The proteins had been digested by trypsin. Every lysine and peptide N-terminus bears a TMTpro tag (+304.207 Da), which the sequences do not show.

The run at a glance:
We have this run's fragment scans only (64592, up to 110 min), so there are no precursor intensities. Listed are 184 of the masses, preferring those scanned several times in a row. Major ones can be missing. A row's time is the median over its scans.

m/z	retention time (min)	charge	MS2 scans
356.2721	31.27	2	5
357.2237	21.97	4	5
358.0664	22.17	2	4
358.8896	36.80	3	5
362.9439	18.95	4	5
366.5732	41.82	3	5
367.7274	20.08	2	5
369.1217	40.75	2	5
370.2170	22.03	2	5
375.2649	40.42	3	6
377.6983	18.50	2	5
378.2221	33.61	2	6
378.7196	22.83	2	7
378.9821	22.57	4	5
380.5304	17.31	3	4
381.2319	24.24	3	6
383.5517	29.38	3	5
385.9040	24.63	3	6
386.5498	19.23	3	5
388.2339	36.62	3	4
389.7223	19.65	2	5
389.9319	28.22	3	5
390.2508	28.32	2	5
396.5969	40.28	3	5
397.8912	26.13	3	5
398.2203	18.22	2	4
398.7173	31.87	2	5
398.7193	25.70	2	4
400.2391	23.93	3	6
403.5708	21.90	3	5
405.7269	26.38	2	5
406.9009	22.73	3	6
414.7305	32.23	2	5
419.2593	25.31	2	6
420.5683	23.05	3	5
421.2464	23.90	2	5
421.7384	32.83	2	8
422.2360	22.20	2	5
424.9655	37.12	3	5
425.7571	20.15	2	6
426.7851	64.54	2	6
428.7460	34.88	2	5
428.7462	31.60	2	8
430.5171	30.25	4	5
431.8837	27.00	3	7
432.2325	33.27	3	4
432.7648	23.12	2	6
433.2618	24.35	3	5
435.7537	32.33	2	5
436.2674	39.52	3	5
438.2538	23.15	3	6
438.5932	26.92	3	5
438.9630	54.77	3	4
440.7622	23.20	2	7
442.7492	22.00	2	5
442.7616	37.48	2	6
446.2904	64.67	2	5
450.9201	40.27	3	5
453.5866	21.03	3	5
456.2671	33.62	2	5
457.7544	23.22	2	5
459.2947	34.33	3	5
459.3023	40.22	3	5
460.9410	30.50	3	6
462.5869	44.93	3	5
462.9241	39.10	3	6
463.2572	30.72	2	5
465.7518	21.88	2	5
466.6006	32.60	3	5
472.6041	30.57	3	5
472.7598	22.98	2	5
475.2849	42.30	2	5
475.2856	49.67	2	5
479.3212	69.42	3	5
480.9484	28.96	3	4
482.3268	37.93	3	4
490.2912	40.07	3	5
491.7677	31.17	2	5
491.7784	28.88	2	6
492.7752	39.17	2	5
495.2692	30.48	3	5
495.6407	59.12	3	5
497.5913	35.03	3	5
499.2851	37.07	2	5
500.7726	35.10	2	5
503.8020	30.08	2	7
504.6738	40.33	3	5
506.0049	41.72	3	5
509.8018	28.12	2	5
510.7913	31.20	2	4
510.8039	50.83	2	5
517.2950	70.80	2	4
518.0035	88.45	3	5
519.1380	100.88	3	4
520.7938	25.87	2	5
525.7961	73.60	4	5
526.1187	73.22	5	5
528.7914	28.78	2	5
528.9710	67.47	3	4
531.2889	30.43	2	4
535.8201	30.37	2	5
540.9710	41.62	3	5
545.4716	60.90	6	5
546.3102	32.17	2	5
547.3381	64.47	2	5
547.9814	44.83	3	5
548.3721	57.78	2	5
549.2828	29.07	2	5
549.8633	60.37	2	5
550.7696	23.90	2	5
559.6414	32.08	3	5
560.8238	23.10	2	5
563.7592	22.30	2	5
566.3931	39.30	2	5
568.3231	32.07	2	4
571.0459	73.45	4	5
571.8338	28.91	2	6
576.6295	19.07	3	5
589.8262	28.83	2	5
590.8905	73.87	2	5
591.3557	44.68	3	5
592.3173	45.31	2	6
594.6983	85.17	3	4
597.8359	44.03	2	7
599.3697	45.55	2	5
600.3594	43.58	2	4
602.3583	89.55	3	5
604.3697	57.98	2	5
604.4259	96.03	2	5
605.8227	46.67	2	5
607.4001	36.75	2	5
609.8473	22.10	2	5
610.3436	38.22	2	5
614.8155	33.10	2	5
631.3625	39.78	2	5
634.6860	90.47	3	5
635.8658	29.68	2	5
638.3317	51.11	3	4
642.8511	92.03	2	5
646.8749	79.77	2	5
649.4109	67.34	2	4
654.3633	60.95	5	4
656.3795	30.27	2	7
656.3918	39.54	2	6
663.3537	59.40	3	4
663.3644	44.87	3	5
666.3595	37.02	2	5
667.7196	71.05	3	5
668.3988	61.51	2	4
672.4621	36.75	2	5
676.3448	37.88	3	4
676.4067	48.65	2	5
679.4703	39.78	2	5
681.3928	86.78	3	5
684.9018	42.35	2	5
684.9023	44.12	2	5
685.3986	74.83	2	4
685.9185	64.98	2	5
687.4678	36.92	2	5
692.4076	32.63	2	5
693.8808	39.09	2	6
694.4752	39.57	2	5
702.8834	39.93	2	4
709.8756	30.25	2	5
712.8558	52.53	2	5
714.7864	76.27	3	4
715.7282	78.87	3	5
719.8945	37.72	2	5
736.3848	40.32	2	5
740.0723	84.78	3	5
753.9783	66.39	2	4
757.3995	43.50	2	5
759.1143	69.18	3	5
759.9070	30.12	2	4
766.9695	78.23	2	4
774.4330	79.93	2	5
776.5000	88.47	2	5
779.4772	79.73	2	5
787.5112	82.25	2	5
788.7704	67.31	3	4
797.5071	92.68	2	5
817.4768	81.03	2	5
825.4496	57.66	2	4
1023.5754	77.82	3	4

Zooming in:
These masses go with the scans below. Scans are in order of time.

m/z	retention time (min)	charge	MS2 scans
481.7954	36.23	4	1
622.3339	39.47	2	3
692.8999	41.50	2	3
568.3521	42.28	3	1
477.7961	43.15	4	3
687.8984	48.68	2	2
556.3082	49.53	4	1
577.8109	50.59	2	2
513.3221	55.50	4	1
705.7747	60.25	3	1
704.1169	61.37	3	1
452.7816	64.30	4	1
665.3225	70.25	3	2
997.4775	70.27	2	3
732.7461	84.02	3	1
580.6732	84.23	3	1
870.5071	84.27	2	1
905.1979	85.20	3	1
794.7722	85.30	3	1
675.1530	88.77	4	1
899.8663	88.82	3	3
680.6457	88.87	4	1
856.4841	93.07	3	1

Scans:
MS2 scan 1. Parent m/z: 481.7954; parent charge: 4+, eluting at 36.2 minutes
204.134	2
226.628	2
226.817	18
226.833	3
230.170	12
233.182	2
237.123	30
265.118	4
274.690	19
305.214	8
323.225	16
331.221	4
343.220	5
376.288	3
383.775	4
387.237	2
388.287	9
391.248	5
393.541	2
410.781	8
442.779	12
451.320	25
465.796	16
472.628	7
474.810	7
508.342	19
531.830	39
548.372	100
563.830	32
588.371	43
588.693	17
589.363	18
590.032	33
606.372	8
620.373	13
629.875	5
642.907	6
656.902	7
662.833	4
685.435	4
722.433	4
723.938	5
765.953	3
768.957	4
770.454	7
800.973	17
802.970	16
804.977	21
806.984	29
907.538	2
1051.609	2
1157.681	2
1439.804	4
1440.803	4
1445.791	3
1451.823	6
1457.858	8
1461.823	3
Candidates:
#1 M[+15.9949]KQNLHPK, likely
#2 M[+15.9949]KQNIHPK, long shot
Identified fragments, assuming the first: 274.69 -> y2 2+ | 305.21 -> cleaved tag | 343.22 -> y3 2+ | 391.25 -> y4-NH3 2+ | 442.78 -> b2 2+ | 451.32 -> y1 | 465.80 -> p-CH4SO 4+ | 548.37 -> y2 | 563.83 -> b4 2+ | 620.37 -> b5 2+ | 685.44 -> y3

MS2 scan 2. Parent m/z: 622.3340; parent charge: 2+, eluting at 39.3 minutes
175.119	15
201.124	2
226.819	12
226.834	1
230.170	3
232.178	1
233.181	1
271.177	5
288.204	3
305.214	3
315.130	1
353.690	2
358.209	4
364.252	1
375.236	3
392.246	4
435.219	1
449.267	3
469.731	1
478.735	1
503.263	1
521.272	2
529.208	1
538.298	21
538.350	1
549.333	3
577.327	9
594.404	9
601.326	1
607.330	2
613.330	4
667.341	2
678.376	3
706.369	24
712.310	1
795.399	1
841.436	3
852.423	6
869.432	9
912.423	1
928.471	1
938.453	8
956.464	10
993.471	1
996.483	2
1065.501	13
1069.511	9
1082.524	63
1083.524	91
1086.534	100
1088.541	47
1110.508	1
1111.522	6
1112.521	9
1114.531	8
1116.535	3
Candidates:
#1 SGQEYSLR, near certain
Identified fragments: 175.12 -> y1 | 271.18 -> y2-NH3 | 288.20 -> y2 | 305.21 -> cleaved tag | 315.13 -> int. GQE | 358.21 -> y3-NH3 | 364.25 -> a1 | 375.24 -> y3 | 392.25 -> b1 | 449.27 -> b2 | 521.27 -> y4-NH3 | 538.30 -> y4 | 549.33 -> a3 | 577.33 -> b3 | 613.33 -> p-H2O 2+ | 667.34 -> y5 | 678.38 -> a4 | 706.37 -> b4 | 795.40 -> y6 | 841.44 -> a5 | 852.42 -> y7 | 869.43 -> b5 | 928.47 -> a6 | 938.45 -> b6-H2O | 956.46 -> b6

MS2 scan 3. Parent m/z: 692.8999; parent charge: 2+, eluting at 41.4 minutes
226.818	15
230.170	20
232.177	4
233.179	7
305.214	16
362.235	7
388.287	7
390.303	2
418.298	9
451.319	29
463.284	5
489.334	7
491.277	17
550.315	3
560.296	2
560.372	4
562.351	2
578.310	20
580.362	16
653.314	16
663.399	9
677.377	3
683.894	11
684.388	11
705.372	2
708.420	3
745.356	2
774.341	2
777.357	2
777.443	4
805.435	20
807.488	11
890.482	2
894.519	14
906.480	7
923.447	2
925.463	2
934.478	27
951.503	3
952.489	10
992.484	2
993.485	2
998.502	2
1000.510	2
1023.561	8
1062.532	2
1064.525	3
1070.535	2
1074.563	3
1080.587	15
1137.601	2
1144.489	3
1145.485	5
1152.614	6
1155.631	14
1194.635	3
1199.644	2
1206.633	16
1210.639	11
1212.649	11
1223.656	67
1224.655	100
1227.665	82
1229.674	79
Candidates:
#1 GESLNEK, near certain
Identified fragments: 305.21 -> cleaved tag | 362.24 -> b1 | 451.32 -> y1 | 463.28 -> a2 | 491.28 -> b2 | 550.32 -> a3 | 560.30 -> b3-H2O | 562.35 -> y2-H2O | 578.31 -> b3 | 580.36 -> y2 | 677.38 -> y3-NH3 | 683.89 -> p-H2O 2+ | 684.39 -> p-NH3 2+ | 777.44 -> a5 | 805.44 -> b5 | 807.49 -> y4 | 894.52 -> y5 | 906.48 -> a6 | 934.48 -> b6 | 1023.56 -> y6

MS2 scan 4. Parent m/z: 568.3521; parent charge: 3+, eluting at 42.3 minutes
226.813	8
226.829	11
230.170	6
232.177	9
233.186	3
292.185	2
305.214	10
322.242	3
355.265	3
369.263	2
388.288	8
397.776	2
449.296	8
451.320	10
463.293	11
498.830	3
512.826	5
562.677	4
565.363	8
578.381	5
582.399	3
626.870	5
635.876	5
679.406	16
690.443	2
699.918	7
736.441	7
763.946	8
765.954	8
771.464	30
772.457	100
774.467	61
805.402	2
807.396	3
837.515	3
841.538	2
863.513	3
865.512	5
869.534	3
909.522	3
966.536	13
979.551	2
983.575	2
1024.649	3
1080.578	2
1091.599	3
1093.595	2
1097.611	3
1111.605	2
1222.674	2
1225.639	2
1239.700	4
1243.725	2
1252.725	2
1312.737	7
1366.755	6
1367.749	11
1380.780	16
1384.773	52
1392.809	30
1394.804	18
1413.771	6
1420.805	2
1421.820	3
Candidates:
#1 KGMVNNK, very likely
Identified fragments: 305.21 -> cleaved tag | 369.26 -> b1 2+ | 397.78 -> b2 2+ | 451.32 -> y1 | 463.29 -> b3 2+ | 512.83 -> b4 2+ | 562.68 -> p-NH3 3+ | 565.36 -> y2 | 626.87 -> b6 2+ | 679.41 -> y3 | 909.52 -> y5 | 966.54 -> y6 | 1024.65 -> b4 | 1252.73 -> b6

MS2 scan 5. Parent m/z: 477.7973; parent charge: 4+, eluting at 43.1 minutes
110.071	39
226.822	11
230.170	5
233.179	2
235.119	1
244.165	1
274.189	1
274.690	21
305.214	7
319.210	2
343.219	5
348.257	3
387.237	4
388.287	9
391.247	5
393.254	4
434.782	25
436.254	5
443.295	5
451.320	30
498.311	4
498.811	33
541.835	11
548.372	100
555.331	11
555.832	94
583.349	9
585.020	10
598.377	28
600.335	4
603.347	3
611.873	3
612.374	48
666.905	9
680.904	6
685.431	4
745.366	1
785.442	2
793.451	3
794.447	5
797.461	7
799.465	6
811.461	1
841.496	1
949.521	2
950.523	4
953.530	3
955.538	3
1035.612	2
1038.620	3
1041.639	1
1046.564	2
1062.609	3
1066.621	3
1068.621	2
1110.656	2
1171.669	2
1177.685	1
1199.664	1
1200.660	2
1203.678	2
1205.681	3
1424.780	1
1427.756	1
Candidates:
#1 MKQNLHPK, likely
#2 MKQNIHPK, long shot
Identified fragments, assuming the first: 110.07 -> imm(H) | 235.12 -> int. HP | 274.69 -> y2 2+ | 305.21 -> cleaved tag | 343.22 -> y3 2+ | 391.25 -> y4-NH3 2+ | 434.78 -> b2 2+ | 436.25 -> b1 | 451.32 -> y1 | 498.81 -> b3 2+ | 548.37 -> y2 | 555.83 -> b4 2+ | 612.37 -> b5 2+ | 680.90 -> b6 2+ | 685.43 -> y3 | 1110.66 -> b4

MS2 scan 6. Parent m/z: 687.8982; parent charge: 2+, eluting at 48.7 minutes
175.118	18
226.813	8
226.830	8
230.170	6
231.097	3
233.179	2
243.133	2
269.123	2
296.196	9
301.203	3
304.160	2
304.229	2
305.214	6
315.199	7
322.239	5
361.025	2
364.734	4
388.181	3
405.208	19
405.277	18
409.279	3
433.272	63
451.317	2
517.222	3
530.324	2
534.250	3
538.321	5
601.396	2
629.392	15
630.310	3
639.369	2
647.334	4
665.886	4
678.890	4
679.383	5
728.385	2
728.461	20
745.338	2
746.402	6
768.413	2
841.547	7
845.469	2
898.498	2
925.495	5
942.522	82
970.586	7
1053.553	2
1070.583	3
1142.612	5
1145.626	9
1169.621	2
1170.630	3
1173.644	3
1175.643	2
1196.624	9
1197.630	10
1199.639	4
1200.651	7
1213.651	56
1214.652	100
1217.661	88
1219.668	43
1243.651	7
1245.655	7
Candidates:
#1 QPVVIETER, near certain
Identified fragments: 175.12 -> y1 | 296.20 -> int. PVV | 304.16 -> y2 | 305.21 -> cleaved tag | 388.18 -> y3-NH3 | 405.21 -> y3 | 405.28 -> a1 | 409.28 -> int. PVVI | 433.27 -> b1 | 517.22 -> y4-NH3 | 530.32 -> b2 | 534.25 -> y4 | 538.32 -> int. PVVIE | 601.40 -> a3 | 629.39 -> b3 | 630.31 -> y5-NH3 | 639.37 -> int. PVVIET | 647.33 -> y5 | 678.89 -> p-H2O 2+ | 679.38 -> p-NH3 2+ | 728.39 -> y6-H2O | 728.46 -> b4 | 746.40 -> y6 | 841.55 -> b5 | 845.47 -> y7 | 925.50 -> y8-NH3 | 942.52 -> y8 | 970.59 -> b6

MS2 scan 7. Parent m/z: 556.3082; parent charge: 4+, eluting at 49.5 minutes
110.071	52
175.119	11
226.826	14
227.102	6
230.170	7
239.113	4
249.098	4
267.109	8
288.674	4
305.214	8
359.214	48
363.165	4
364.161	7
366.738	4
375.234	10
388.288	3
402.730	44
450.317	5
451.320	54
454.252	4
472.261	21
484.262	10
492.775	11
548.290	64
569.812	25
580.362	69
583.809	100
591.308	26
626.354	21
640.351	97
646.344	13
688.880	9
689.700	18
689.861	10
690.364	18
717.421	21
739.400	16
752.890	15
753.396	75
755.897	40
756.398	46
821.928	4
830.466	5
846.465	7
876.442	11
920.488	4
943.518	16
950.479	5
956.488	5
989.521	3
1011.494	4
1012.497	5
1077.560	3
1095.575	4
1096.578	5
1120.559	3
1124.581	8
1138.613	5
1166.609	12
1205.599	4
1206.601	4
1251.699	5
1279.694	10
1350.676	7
Candidates:
#1 DRIDYQALPEHEK, near certain
Identified fragments: 110.07 -> imm(H) | 227.10 -> int. PE | 239.11 -> int. EH-CO | 249.10 -> int. EH-H2O | 267.11 -> int. EH | 288.67 -> b2 2+ | 305.21 -> cleaved tag | 359.21 -> y3 2+ | 363.17 -> int. YQA | 364.16 -> int. PEH | 402.73 -> b4 2+ | 451.32 -> y1 | 472.26 -> y5 2+ | 484.26 -> b5 2+ | 548.29 -> b6 2+ | 580.36 -> y2 | 583.81 -> b7 2+ | 591.31 -> b12 3+ | 640.35 -> b8 2+ | 688.88 -> b9 2+ | 717.42 -> y3 | 753.40 -> b10 2+ | 821.93 -> b11 2+ | 846.47 -> y4 | 943.52 -> y5 | 1077.56 -> b6-H2O | 1095.58 -> b6 | 1096.58 -> b6 13C | 1138.61 -> a7 | 1166.61 -> b7 | 1251.70 -> a8 | 1279.69 -> b8

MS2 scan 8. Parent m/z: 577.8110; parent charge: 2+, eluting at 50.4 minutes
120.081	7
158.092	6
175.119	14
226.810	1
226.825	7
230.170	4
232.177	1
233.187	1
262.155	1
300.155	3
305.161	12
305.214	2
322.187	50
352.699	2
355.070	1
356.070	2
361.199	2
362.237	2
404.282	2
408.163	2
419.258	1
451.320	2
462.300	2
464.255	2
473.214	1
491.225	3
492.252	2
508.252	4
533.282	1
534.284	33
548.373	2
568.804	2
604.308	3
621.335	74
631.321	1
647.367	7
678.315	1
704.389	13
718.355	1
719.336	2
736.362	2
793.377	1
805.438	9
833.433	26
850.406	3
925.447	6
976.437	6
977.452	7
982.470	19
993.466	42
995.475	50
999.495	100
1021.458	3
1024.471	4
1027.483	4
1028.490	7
Candidates:
#1 GGDLGEFR, near certain
Identified fragments: 120.08 -> imm(F) | 158.09 -> y1-NH3 | 175.12 -> y1 | 300.16 -> int. LGE | 305.16 -> y2-NH3 | 305.21 -> cleaved tag | 322.19 -> y2 | 362.24 -> b1 | 419.26 -> b2 | 491.23 -> y4-NH3 | 508.25 -> y4 | 534.28 -> b3 | 568.80 -> p-H2O 2+ | 604.31 -> y5-NH3 | 621.34 -> y5 | 647.37 -> b4 | 704.39 -> b5 | 718.36 -> y6-H2O | 719.34 -> y6-NH3 | 736.36 -> y6 | 793.38 -> y7 | 805.44 -> a6 | 833.43 -> b6

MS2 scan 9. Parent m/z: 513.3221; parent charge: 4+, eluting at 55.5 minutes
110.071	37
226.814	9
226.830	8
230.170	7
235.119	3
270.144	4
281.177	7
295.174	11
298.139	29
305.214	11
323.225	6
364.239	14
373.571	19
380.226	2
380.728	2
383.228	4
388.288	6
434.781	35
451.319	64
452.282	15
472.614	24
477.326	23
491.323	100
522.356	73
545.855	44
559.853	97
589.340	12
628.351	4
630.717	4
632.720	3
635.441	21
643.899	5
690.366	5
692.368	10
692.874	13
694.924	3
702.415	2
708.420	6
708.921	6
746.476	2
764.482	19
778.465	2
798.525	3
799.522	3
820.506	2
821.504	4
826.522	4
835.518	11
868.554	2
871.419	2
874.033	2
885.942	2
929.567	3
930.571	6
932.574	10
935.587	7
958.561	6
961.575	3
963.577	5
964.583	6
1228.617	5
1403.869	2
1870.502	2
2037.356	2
Candidates:
#1 MKLHPAEIAK, near certain
Identified fragments: 110.07 -> imm(H) | 235.12 -> int. HP | 298.14 -> int. PAE | 305.21 -> cleaved tag | 373.57 -> b4 3+ | 434.78 -> b2 2+ | 451.32 -> y1 | 472.61 -> b7 3+ | 491.32 -> b3 2+ | 522.36 -> y2 | 559.85 -> b4 2+ | 635.44 -> y3 | 643.90 -> b6 2+ | 708.42 -> b7 2+ | 708.92 -> b7 2+ 13C | 746.48 -> y4-H2O | 764.48 -> y4 | 835.52 -> y5 | 868.55 -> b2 | 932.57 -> y6

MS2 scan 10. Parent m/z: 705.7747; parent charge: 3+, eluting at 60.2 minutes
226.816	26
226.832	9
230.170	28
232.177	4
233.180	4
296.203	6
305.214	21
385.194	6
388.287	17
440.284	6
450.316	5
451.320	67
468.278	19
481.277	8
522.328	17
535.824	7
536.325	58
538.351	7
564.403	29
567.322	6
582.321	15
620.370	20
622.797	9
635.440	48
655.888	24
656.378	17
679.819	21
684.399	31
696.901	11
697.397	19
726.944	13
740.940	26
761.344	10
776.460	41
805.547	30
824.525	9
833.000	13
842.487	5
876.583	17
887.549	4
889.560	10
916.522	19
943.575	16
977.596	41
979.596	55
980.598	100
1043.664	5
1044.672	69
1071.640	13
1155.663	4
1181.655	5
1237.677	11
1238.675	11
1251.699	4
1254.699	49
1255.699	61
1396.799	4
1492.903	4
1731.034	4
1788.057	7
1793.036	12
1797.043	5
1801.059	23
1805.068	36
Candidates:
#1 YNGKPAAGIAIK, near certain
Identified fragments: 305.21 -> cleaved tag | 440.28 -> a1 | 451.32 -> y1 | 468.28 -> b1 | 481.28 -> int. PAAGIA | 536.33 -> b4 2+ | 564.40 -> y2 | 582.32 -> b2 | 620.37 -> b6 2+ | 635.44 -> y3 | 655.89 -> b7 2+ | 684.40 -> b8 2+ | 740.94 -> b9 2+ | 776.46 -> b10 2+ | 805.55 -> y5 | 824.53 -> y11 2+ | 833.00 -> b11 2+ | 876.58 -> y6 | 1044.67 -> y8 | 1071.64 -> b4

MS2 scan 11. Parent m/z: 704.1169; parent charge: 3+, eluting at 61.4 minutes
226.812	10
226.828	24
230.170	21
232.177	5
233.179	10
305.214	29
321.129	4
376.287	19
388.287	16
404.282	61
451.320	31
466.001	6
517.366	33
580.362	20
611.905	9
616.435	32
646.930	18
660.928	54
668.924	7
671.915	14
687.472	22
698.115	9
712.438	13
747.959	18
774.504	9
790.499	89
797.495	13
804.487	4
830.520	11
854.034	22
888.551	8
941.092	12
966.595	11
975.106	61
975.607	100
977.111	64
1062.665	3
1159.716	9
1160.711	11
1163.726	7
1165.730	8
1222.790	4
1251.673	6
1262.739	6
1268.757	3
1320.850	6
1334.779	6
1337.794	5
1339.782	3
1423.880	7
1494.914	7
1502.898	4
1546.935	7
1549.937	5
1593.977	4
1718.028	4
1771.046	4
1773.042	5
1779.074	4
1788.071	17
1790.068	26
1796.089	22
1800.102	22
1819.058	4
Candidates:
#1 VIVASNKPLEK, near certain
Identified fragments: 305.21 -> cleaved tag | 376.29 -> a1 | 404.28 -> b1 | 451.32 -> y1 | 517.37 -> b2 | 580.36 -> y2 | 611.91 -> y5 2+ | 616.44 -> b3 | 660.93 -> b7 2+ | 668.92 -> y6 2+ | 687.47 -> b4 | 698.12 -> p-H2O 3+ | 712.44 -> y7 2+ | 747.96 -> y8 2+ | 774.50 -> b5 | 790.50 -> y4 | 797.50 -> y9 2+ | 830.52 -> b10 2+ | 854.03 -> y10 2+ | 888.55 -> b6 | 1222.79 -> y5 | 1320.85 -> b7 | 1423.88 -> y7 | 1494.91 -> y8 | 1593.98 -> y9

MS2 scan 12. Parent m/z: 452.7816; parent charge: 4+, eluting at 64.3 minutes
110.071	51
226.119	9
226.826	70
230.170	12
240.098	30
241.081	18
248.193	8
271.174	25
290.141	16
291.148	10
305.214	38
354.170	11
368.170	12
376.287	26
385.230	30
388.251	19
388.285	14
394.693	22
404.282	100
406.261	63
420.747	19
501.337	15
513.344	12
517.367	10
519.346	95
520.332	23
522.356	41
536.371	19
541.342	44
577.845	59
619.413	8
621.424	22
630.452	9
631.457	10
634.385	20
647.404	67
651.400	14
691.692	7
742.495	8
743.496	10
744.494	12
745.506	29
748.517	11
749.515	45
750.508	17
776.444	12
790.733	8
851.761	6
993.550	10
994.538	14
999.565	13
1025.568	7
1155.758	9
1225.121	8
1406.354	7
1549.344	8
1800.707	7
Candidates:
#1 VHIDAFTLKR, likely
Identified fragments: 110.07 -> imm(H) | 271.17 -> b2 2+ | 305.21 -> cleaved tag | 376.29 -> a1 | 385.23 -> b4 2+ | 404.28 -> b1 | 420.75 -> b5 2+ | 513.34 -> a2 | 520.33 -> y6 2+ | 541.34 -> b2 | 577.85 -> y7 2+ | 634.39 -> y8 2+

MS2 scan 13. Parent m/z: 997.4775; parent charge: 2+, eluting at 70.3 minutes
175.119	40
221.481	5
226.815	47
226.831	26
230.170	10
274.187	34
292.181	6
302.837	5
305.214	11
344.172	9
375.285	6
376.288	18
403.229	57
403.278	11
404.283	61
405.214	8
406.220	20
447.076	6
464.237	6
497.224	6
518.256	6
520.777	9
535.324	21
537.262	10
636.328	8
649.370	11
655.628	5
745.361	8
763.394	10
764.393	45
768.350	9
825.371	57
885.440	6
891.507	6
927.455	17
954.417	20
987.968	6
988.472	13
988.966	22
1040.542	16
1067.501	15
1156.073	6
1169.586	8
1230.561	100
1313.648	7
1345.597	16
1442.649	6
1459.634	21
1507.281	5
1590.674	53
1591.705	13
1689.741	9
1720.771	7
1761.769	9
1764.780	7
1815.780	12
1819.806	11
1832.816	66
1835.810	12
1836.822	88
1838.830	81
Candidates:
#1 VMNDYLEGSYDEVR, near certain
Identified fragments: 175.12 -> y1 | 274.19 -> y2 | 305.21 -> cleaved tag | 376.29 -> a1 | 403.23 -> y3 | 404.28 -> b1 | 518.26 -> y4 | 535.32 -> b2 | 649.37 -> b3 | 764.39 -> b4 | 768.35 -> y6 | 825.37 -> y7 | 927.46 -> b5 | 954.42 -> y8 | 988.47 -> p-H2O 2+ | 988.97 -> p-NH3 2+ | 1040.54 -> b6 | 1067.50 -> y9 | 1169.59 -> b7 | 1230.56 -> y10 | 1313.65 -> b9 | 1345.60 -> y11 | 1459.63 -> y12 | 1590.67 -> y13 | 1720.77 -> b12

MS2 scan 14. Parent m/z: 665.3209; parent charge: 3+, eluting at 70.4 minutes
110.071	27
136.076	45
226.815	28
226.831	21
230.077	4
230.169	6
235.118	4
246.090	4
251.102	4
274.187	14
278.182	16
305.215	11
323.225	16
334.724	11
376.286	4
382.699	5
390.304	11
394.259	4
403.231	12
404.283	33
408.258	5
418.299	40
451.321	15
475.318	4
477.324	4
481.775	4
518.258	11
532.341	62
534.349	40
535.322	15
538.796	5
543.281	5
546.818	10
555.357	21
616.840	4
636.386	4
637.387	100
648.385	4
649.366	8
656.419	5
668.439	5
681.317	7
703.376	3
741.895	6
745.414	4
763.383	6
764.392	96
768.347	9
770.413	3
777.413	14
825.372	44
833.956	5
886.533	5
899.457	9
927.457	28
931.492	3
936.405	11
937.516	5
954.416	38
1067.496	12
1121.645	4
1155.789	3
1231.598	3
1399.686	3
The same neutral mass as scan 13, at another charge and at about the same time. The peaks in common include that scan's b5, y2, y3, y4, y6, y7, y8 and y9.
Candidates:
#1 VMNDYLEGSYDEVR, near certain
Identified fragments: 136.08 -> imm(Y) | 274.19 -> y2 | 305.22 -> cleaved tag | 376.29 -> a1 | 403.23 -> y3 | 404.28 -> b1 | 518.26 -> y4 | 535.32 -> b2 | 649.37 -> b3 | 681.32 -> y5 | 764.39 -> b4 | 768.35 -> y6 | 825.37 -> y7 | 899.46 -> a5 | 927.46 -> b5 | 936.41 -> y8-H2O | 954.42 -> y8 | 1067.50 -> y9

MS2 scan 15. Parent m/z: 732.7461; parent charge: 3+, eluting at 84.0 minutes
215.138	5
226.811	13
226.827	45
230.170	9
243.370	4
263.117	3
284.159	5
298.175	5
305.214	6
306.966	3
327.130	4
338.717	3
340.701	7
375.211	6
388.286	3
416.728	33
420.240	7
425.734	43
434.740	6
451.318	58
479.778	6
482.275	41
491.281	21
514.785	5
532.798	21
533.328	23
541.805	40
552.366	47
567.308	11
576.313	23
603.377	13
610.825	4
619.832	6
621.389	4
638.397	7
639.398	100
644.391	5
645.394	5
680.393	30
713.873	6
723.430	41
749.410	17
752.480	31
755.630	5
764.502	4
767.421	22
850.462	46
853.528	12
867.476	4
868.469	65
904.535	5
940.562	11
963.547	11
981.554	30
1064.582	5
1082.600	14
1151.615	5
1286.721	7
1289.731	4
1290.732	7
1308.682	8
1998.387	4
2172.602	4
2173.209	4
Candidates:
#1 DLFSTLTSSSTLSTK, near certain
Identified fragments: 215.14 -> int. TL | 305.21 -> cleaved tag | 420.24 -> b1 | 451.32 -> y1 | 533.33 -> b2 | 552.37 -> y2 | 621.39 -> y3-H2O | 639.40 -> y3 | 680.39 -> b3 | 749.41 -> b4-H2O | 752.48 -> y4 | 767.42 -> b4 | 850.46 -> b5-H2O | 853.53 -> y5 | 868.47 -> b5 | 940.56 -> y6 | 963.55 -> b6-H2O | 981.55 -> b6 | 1064.58 -> b7-H2O | 1082.60 -> b7 | 1151.62 -> b8-H2O

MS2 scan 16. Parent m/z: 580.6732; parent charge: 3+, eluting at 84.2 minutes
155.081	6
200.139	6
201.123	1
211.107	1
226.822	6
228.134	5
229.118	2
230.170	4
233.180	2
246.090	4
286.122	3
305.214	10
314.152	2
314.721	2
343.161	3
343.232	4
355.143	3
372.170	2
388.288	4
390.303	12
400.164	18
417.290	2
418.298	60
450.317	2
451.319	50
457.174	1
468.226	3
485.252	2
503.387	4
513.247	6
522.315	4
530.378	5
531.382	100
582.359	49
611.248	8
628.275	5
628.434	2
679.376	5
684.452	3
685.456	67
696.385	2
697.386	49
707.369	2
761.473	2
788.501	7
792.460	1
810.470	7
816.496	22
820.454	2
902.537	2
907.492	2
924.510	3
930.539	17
Candidates:
#1 ILPGMNLDMK, near certain
Identified fragments: 155.08 -> int. PG | 200.14 -> int. NL-CO | 201.12 -> int. LD-CO | 228.13 -> int. NL | 229.12 -> int. LD | 246.09 -> int. MN | 286.12 -> int. PGM | 305.21 -> cleaved tag | 343.16 -> int. NLD | 390.30 -> a1 | 400.16 -> int. PGMN | 418.30 -> b1 | 451.32 -> y1 | 503.39 -> a2 | 513.25 -> int. PGMNL | 531.38 -> b2 | 582.36 -> y2 | 628.28 -> int. PGMNLD | 628.43 -> b3 | 679.38 -> y3-H2O | 685.46 -> b4 | 697.39 -> y3 | 788.50 -> a5 | 792.46 -> y4-H2O | 810.47 -> y4 | 816.50 -> b5 | 902.54 -> a6 | 907.49 -> y5-NH3 | 924.51 -> y5 | 930.54 -> b6

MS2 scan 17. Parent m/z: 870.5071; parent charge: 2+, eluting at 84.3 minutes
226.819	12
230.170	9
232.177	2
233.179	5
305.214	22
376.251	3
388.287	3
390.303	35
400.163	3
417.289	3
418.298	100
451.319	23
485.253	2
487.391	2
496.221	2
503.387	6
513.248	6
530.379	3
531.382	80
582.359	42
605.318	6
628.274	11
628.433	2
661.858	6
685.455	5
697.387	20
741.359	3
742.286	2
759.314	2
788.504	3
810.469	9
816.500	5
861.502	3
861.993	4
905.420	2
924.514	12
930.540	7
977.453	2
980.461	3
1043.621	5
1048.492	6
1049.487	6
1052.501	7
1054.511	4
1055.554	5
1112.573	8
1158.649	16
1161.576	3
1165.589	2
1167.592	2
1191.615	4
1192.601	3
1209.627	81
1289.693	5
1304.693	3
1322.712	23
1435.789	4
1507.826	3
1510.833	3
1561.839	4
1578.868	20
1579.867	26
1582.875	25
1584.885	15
The same neutral mass as scan 16, at another charge and at about the same time. The peaks in common include scan 16's b4, b5, b6, y1, y2, y3, y4 and y5.
Candidates:
#1 ILPGMNLDMK, near certain
Identified fragments: 305.21 -> cleaved tag | 390.30 -> a1 | 400.16 -> int. PGMN | 418.30 -> b1 | 451.32 -> y1 | 503.39 -> a2 | 513.25 -> int. PGMNL | 531.38 -> b2 | 582.36 -> y2 | 605.32 -> y8 2+ | 628.27 -> int. PGMNLD | 628.43 -> b3 | 661.86 -> y9 2+ | 685.46 -> b4 | 697.39 -> y3 | 788.50 -> a5 | 810.47 -> y4 | 816.50 -> b5 | 861.50 -> p-H2O 2+ | 861.99 -> p-NH3 2+ | 924.51 -> y5 | 930.54 -> b6 | 1043.62 -> b7 | 1055.55 -> y6 | 1112.57 -> y7 | 1158.65 -> b8 | 1191.62 -> y8-H2O | 1192.60 -> y8-NH3 | 1209.63 -> y8 | 1289.69 -> b9 | 1304.69 -> y9-H2O | 1322.71 -> y9

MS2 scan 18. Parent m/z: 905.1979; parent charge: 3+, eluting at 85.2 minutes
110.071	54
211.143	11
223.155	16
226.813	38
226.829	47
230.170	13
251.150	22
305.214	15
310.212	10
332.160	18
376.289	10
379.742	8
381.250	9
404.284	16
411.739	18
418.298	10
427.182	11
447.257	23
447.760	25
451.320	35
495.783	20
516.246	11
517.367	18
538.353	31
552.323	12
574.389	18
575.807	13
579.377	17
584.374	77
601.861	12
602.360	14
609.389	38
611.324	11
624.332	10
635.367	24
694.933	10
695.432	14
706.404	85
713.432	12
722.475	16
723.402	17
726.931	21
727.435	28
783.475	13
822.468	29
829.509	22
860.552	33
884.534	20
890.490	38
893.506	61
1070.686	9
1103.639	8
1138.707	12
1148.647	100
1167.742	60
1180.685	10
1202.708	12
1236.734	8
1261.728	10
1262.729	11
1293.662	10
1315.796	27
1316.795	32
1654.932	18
Candidates:
#1 TM[+15.9949]AVVAPLVLHLPAEEIASK, near certain
Identified fragments: 110.07 -> imm(H) | 305.21 -> cleaved tag | 310.21 -> int. PLV | 381.25 -> int. VAPL | 427.18 -> int. PAEE | 451.32 -> y1 | 538.35 -> y2 | 609.39 -> y3 | 624.33 -> b3 | 722.48 -> y4 | 723.40 -> b4 | 726.93 -> b11 2+ | 727.44 -> b11 2+ 13C | 783.48 -> b12 2+ | 822.47 -> b5 | 829.51 -> b6-CH4SO | 893.51 -> b6 | 1103.64 -> b8 | 1138.71 -> b9-CH4SO | 1148.65 -> y8 | 1202.71 -> b9 | 1261.73 -> y9 | 1262.73 -> y9 13C | 1315.80 -> b10 | 1316.80 -> b10 13C

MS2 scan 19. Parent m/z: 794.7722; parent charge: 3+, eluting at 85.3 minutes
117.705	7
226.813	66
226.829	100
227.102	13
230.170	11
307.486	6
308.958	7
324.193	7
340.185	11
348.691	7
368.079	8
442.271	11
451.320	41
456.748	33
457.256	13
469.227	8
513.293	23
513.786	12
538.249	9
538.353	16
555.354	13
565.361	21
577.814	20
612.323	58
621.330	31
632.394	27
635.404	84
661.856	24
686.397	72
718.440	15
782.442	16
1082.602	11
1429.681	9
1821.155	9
Candidates:
#1 HLMPELESVFLM[+15.9949]PSK, near certain
Identified fragments: 227.10 -> int. PE | 340.19 -> int. PEL | 442.27 -> b1 | 451.32 -> y1 | 456.75 -> b5 2+ | 469.23 -> int. PELE | 513.29 -> b6 2+ | 538.35 -> y2 | 555.35 -> b2 | 577.81 -> b7 2+ | 612.32 -> b8-H2O 2+ | 621.33 -> b8 2+ | 635.40 -> y3 | 661.86 -> b9-H2O 2+ | 686.40 -> b3 | 718.44 -> y4-CH4SO | 782.44 -> y4

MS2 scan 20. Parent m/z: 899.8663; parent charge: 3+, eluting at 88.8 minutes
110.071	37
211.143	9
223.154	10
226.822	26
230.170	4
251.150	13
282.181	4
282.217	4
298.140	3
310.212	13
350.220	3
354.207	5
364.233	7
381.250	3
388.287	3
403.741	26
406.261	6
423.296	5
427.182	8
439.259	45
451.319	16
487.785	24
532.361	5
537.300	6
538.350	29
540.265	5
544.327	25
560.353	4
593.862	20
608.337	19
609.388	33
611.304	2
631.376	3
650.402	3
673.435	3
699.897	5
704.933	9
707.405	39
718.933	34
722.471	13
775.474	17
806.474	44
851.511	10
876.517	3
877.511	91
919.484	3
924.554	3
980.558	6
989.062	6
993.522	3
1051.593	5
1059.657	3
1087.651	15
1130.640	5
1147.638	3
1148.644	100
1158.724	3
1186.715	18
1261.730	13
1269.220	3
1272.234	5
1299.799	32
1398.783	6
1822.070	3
Against scan 18, the neutral mass is about 15.99 Da lighter. Shared peaks include scan 18's y1, y2, y3, y4, y8 and y9. Shifted by that mass: scan 18's b3 to 608.34, b4 to 707.41, b5 to 806.47, b6 to 877.51, b8 to 1087.65.
Candidates:
#1 TMAVVAPLVLHLPAEEIASK, near certain
Identified fragments: 110.07 -> imm(H) | 211.14 -> int. PL | 223.15 -> int. LH-CO | 251.15 -> int. LH | 282.18 -> int. APL | 298.14 -> int. PAE | 310.21 -> int. PLV | 350.22 -> int. VLH | 364.23 -> int. LHL | 381.25 -> int. VAPL | 406.26 -> b1 | 423.30 -> int. PLVL | 427.18 -> int. PAEE | 451.32 -> y1 | 537.30 -> b2 | 538.35 -> y2 | 540.27 -> int. PAEEI | 560.35 -> int. PLVLH | 608.34 -> b3 | 609.39 -> y3 | 611.30 -> int. PAEEIA | 673.44 -> int. PLVLHL | 699.90 -> y10 2+ | 707.41 -> b4 | 718.93 -> b11 2+ | 722.47 -> y4 | 775.47 -> b12 2+ | 806.47 -> b5 | 851.51 -> y5 | 877.51 -> b6 | 980.56 -> y6 | 1051.59 -> y7 | 1059.66 -> a8 | 1087.65 -> b8 | 1130.64 -> y8-H2O | 1148.64 -> y8 | 1158.72 -> a9 | 1186.72 -> b9 | 1261.73 -> y9 | 1299.80 -> b10 | 1398.78 -> y10

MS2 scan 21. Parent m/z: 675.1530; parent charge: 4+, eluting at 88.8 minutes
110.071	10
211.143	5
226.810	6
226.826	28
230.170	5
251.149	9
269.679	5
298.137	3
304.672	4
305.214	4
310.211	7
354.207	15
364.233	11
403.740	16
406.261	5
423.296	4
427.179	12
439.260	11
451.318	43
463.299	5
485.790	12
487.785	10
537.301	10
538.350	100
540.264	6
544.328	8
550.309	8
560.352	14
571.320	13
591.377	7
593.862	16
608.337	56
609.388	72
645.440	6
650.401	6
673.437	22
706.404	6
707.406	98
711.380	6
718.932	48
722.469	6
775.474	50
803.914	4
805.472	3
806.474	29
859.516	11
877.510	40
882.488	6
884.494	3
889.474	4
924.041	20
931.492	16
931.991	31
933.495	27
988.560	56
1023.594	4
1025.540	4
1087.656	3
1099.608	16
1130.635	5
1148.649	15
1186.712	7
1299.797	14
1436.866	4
The same neutral mass as scan 20, at another charge and at about the same time. The peaks in common include scan 20's b10, b11 2+, b12 2+, y1, y2, y3, y4 and y8.
Candidates:
#1 TMAVVAPLVLHLPAEEIASK, near certain
Identified fragments: 110.07 -> imm(H) | 211.14 -> int. PL | 251.15 -> int. LH | 269.68 -> y2 2+ | 298.14 -> int. PAE | 305.21 -> cleaved tag | 310.21 -> int. PLV | 364.23 -> int. LHL | 406.26 -> b1 | 423.30 -> int. PLVL | 427.18 -> int. PAEE | 451.32 -> y1 | 463.30 -> int. LVLH | 537.30 -> b2 | 538.35 -> y2 | 540.26 -> int. PAEEI | 560.35 -> int. PLVLH | 591.38 -> y3-H2O | 608.34 -> b3 | 609.39 -> y3 | 673.44 -> int. PLVLHL | 707.41 -> b4 | 718.93 -> b11 2+ | 722.47 -> y4 | 775.47 -> b12 2+ | 806.47 -> b5 | 859.52 -> b14 2+ | 877.51 -> b6 | 924.04 -> b15 2+ | 988.56 -> b16 2+ | 1087.66 -> b8 | 1130.64 -> y8-H2O | 1148.65 -> y8 | 1186.71 -> b9 | 1299.80 -> b10 | 1436.87 -> b11

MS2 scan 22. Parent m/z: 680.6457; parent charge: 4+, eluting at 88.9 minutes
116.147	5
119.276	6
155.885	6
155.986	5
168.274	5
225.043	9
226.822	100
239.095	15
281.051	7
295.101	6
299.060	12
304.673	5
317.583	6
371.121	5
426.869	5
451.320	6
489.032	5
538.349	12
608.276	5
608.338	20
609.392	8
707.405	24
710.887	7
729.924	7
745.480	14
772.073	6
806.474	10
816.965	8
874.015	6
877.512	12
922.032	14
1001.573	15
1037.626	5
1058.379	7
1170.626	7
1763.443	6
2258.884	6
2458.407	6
Relative to scan 21, this peptide measures about 21.97 Da heavier. Recurring here: that scan's b3, b4, b5, b6, y1, y2 and y3. Shifted by that mass: scan 21's y8 to 1170.63.
Candidates:
#1 TMAVVAPLVLHLPAEEIASK + a sodium ion in place of a proton (+21.982 Da) (site open), very likely
Identified fragments: 451.32 -> y1 | 538.35 -> y2 | 608.34 -> b3 | 609.39 -> y3 | 707.41 -> b4 | 710.89 -> y10 2+ | 806.47 -> b5 | 816.97 -> y12 2+ | 877.51 -> b6 | 922.03 -> y14 2+ | 1170.63 -> y8

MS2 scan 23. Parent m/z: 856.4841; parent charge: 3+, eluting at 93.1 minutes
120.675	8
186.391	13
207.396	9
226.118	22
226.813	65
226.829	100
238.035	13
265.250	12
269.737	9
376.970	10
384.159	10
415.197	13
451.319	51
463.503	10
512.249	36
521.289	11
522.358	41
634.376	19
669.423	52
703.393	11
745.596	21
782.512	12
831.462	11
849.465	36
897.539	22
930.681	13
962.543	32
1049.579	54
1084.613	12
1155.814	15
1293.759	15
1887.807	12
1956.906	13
Candidates:
#1 SELSQLSPQPLWDIFAK, near certain
Identified fragments: 226.12 -> int. PQ | 415.20 -> int. LWD | 451.32 -> y1 | 512.25 -> int. PLWD | 521.29 -> b2 | 522.36 -> y2 | 634.38 -> b3 | 669.42 -> y3 | 703.39 -> b4-H2O | 782.51 -> y4 | 831.46 -> b5-H2O | 849.47 -> b5 | 897.54 -> y5 | 962.54 -> b6 | 1049.58 -> b7 | 1293.76 -> y8

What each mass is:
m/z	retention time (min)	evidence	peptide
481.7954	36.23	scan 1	M[+15.9949]KQNLHPK (I or L uncertain)
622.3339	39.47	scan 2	SGQEYSLR
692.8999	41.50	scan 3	GESLNEK
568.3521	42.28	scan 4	KGMVNNK
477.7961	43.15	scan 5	MKQNLHPK (I or L uncertain)
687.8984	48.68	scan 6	QPVVIETER
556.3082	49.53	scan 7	DRIDYQALPEHEK
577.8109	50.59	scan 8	GGDLGEFR
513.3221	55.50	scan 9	MKLHPAEIAK
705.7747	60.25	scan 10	YNGKPAAGIAIK
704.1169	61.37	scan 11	VIVASNKPLEK
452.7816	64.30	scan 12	VHIDAFTLKR (uncertain)
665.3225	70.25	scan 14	VMNDYLEGSYDEVR
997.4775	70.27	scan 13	VMNDYLEGSYDEVR
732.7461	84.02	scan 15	DLFSTLTSSSTLSTK
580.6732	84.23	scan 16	ILPGMNLDMK
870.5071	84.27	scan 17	ILPGMNLDMK
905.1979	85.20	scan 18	TM[+15.9949]AVVAPLVLHLPAEEIASK
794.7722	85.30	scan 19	HLMPELESVFLM[+15.9949]PSK
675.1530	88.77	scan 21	TMAVVAPLVLHLPAEEIASK
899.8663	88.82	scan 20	TMAVVAPLVLHLPAEEIASK
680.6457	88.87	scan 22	TMAVVAPLVLHLPAEEIASK plus a sodium ion in place of a proton (+21.982 Da), site not determined
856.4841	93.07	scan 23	SELSQLSPQPLWDIFAK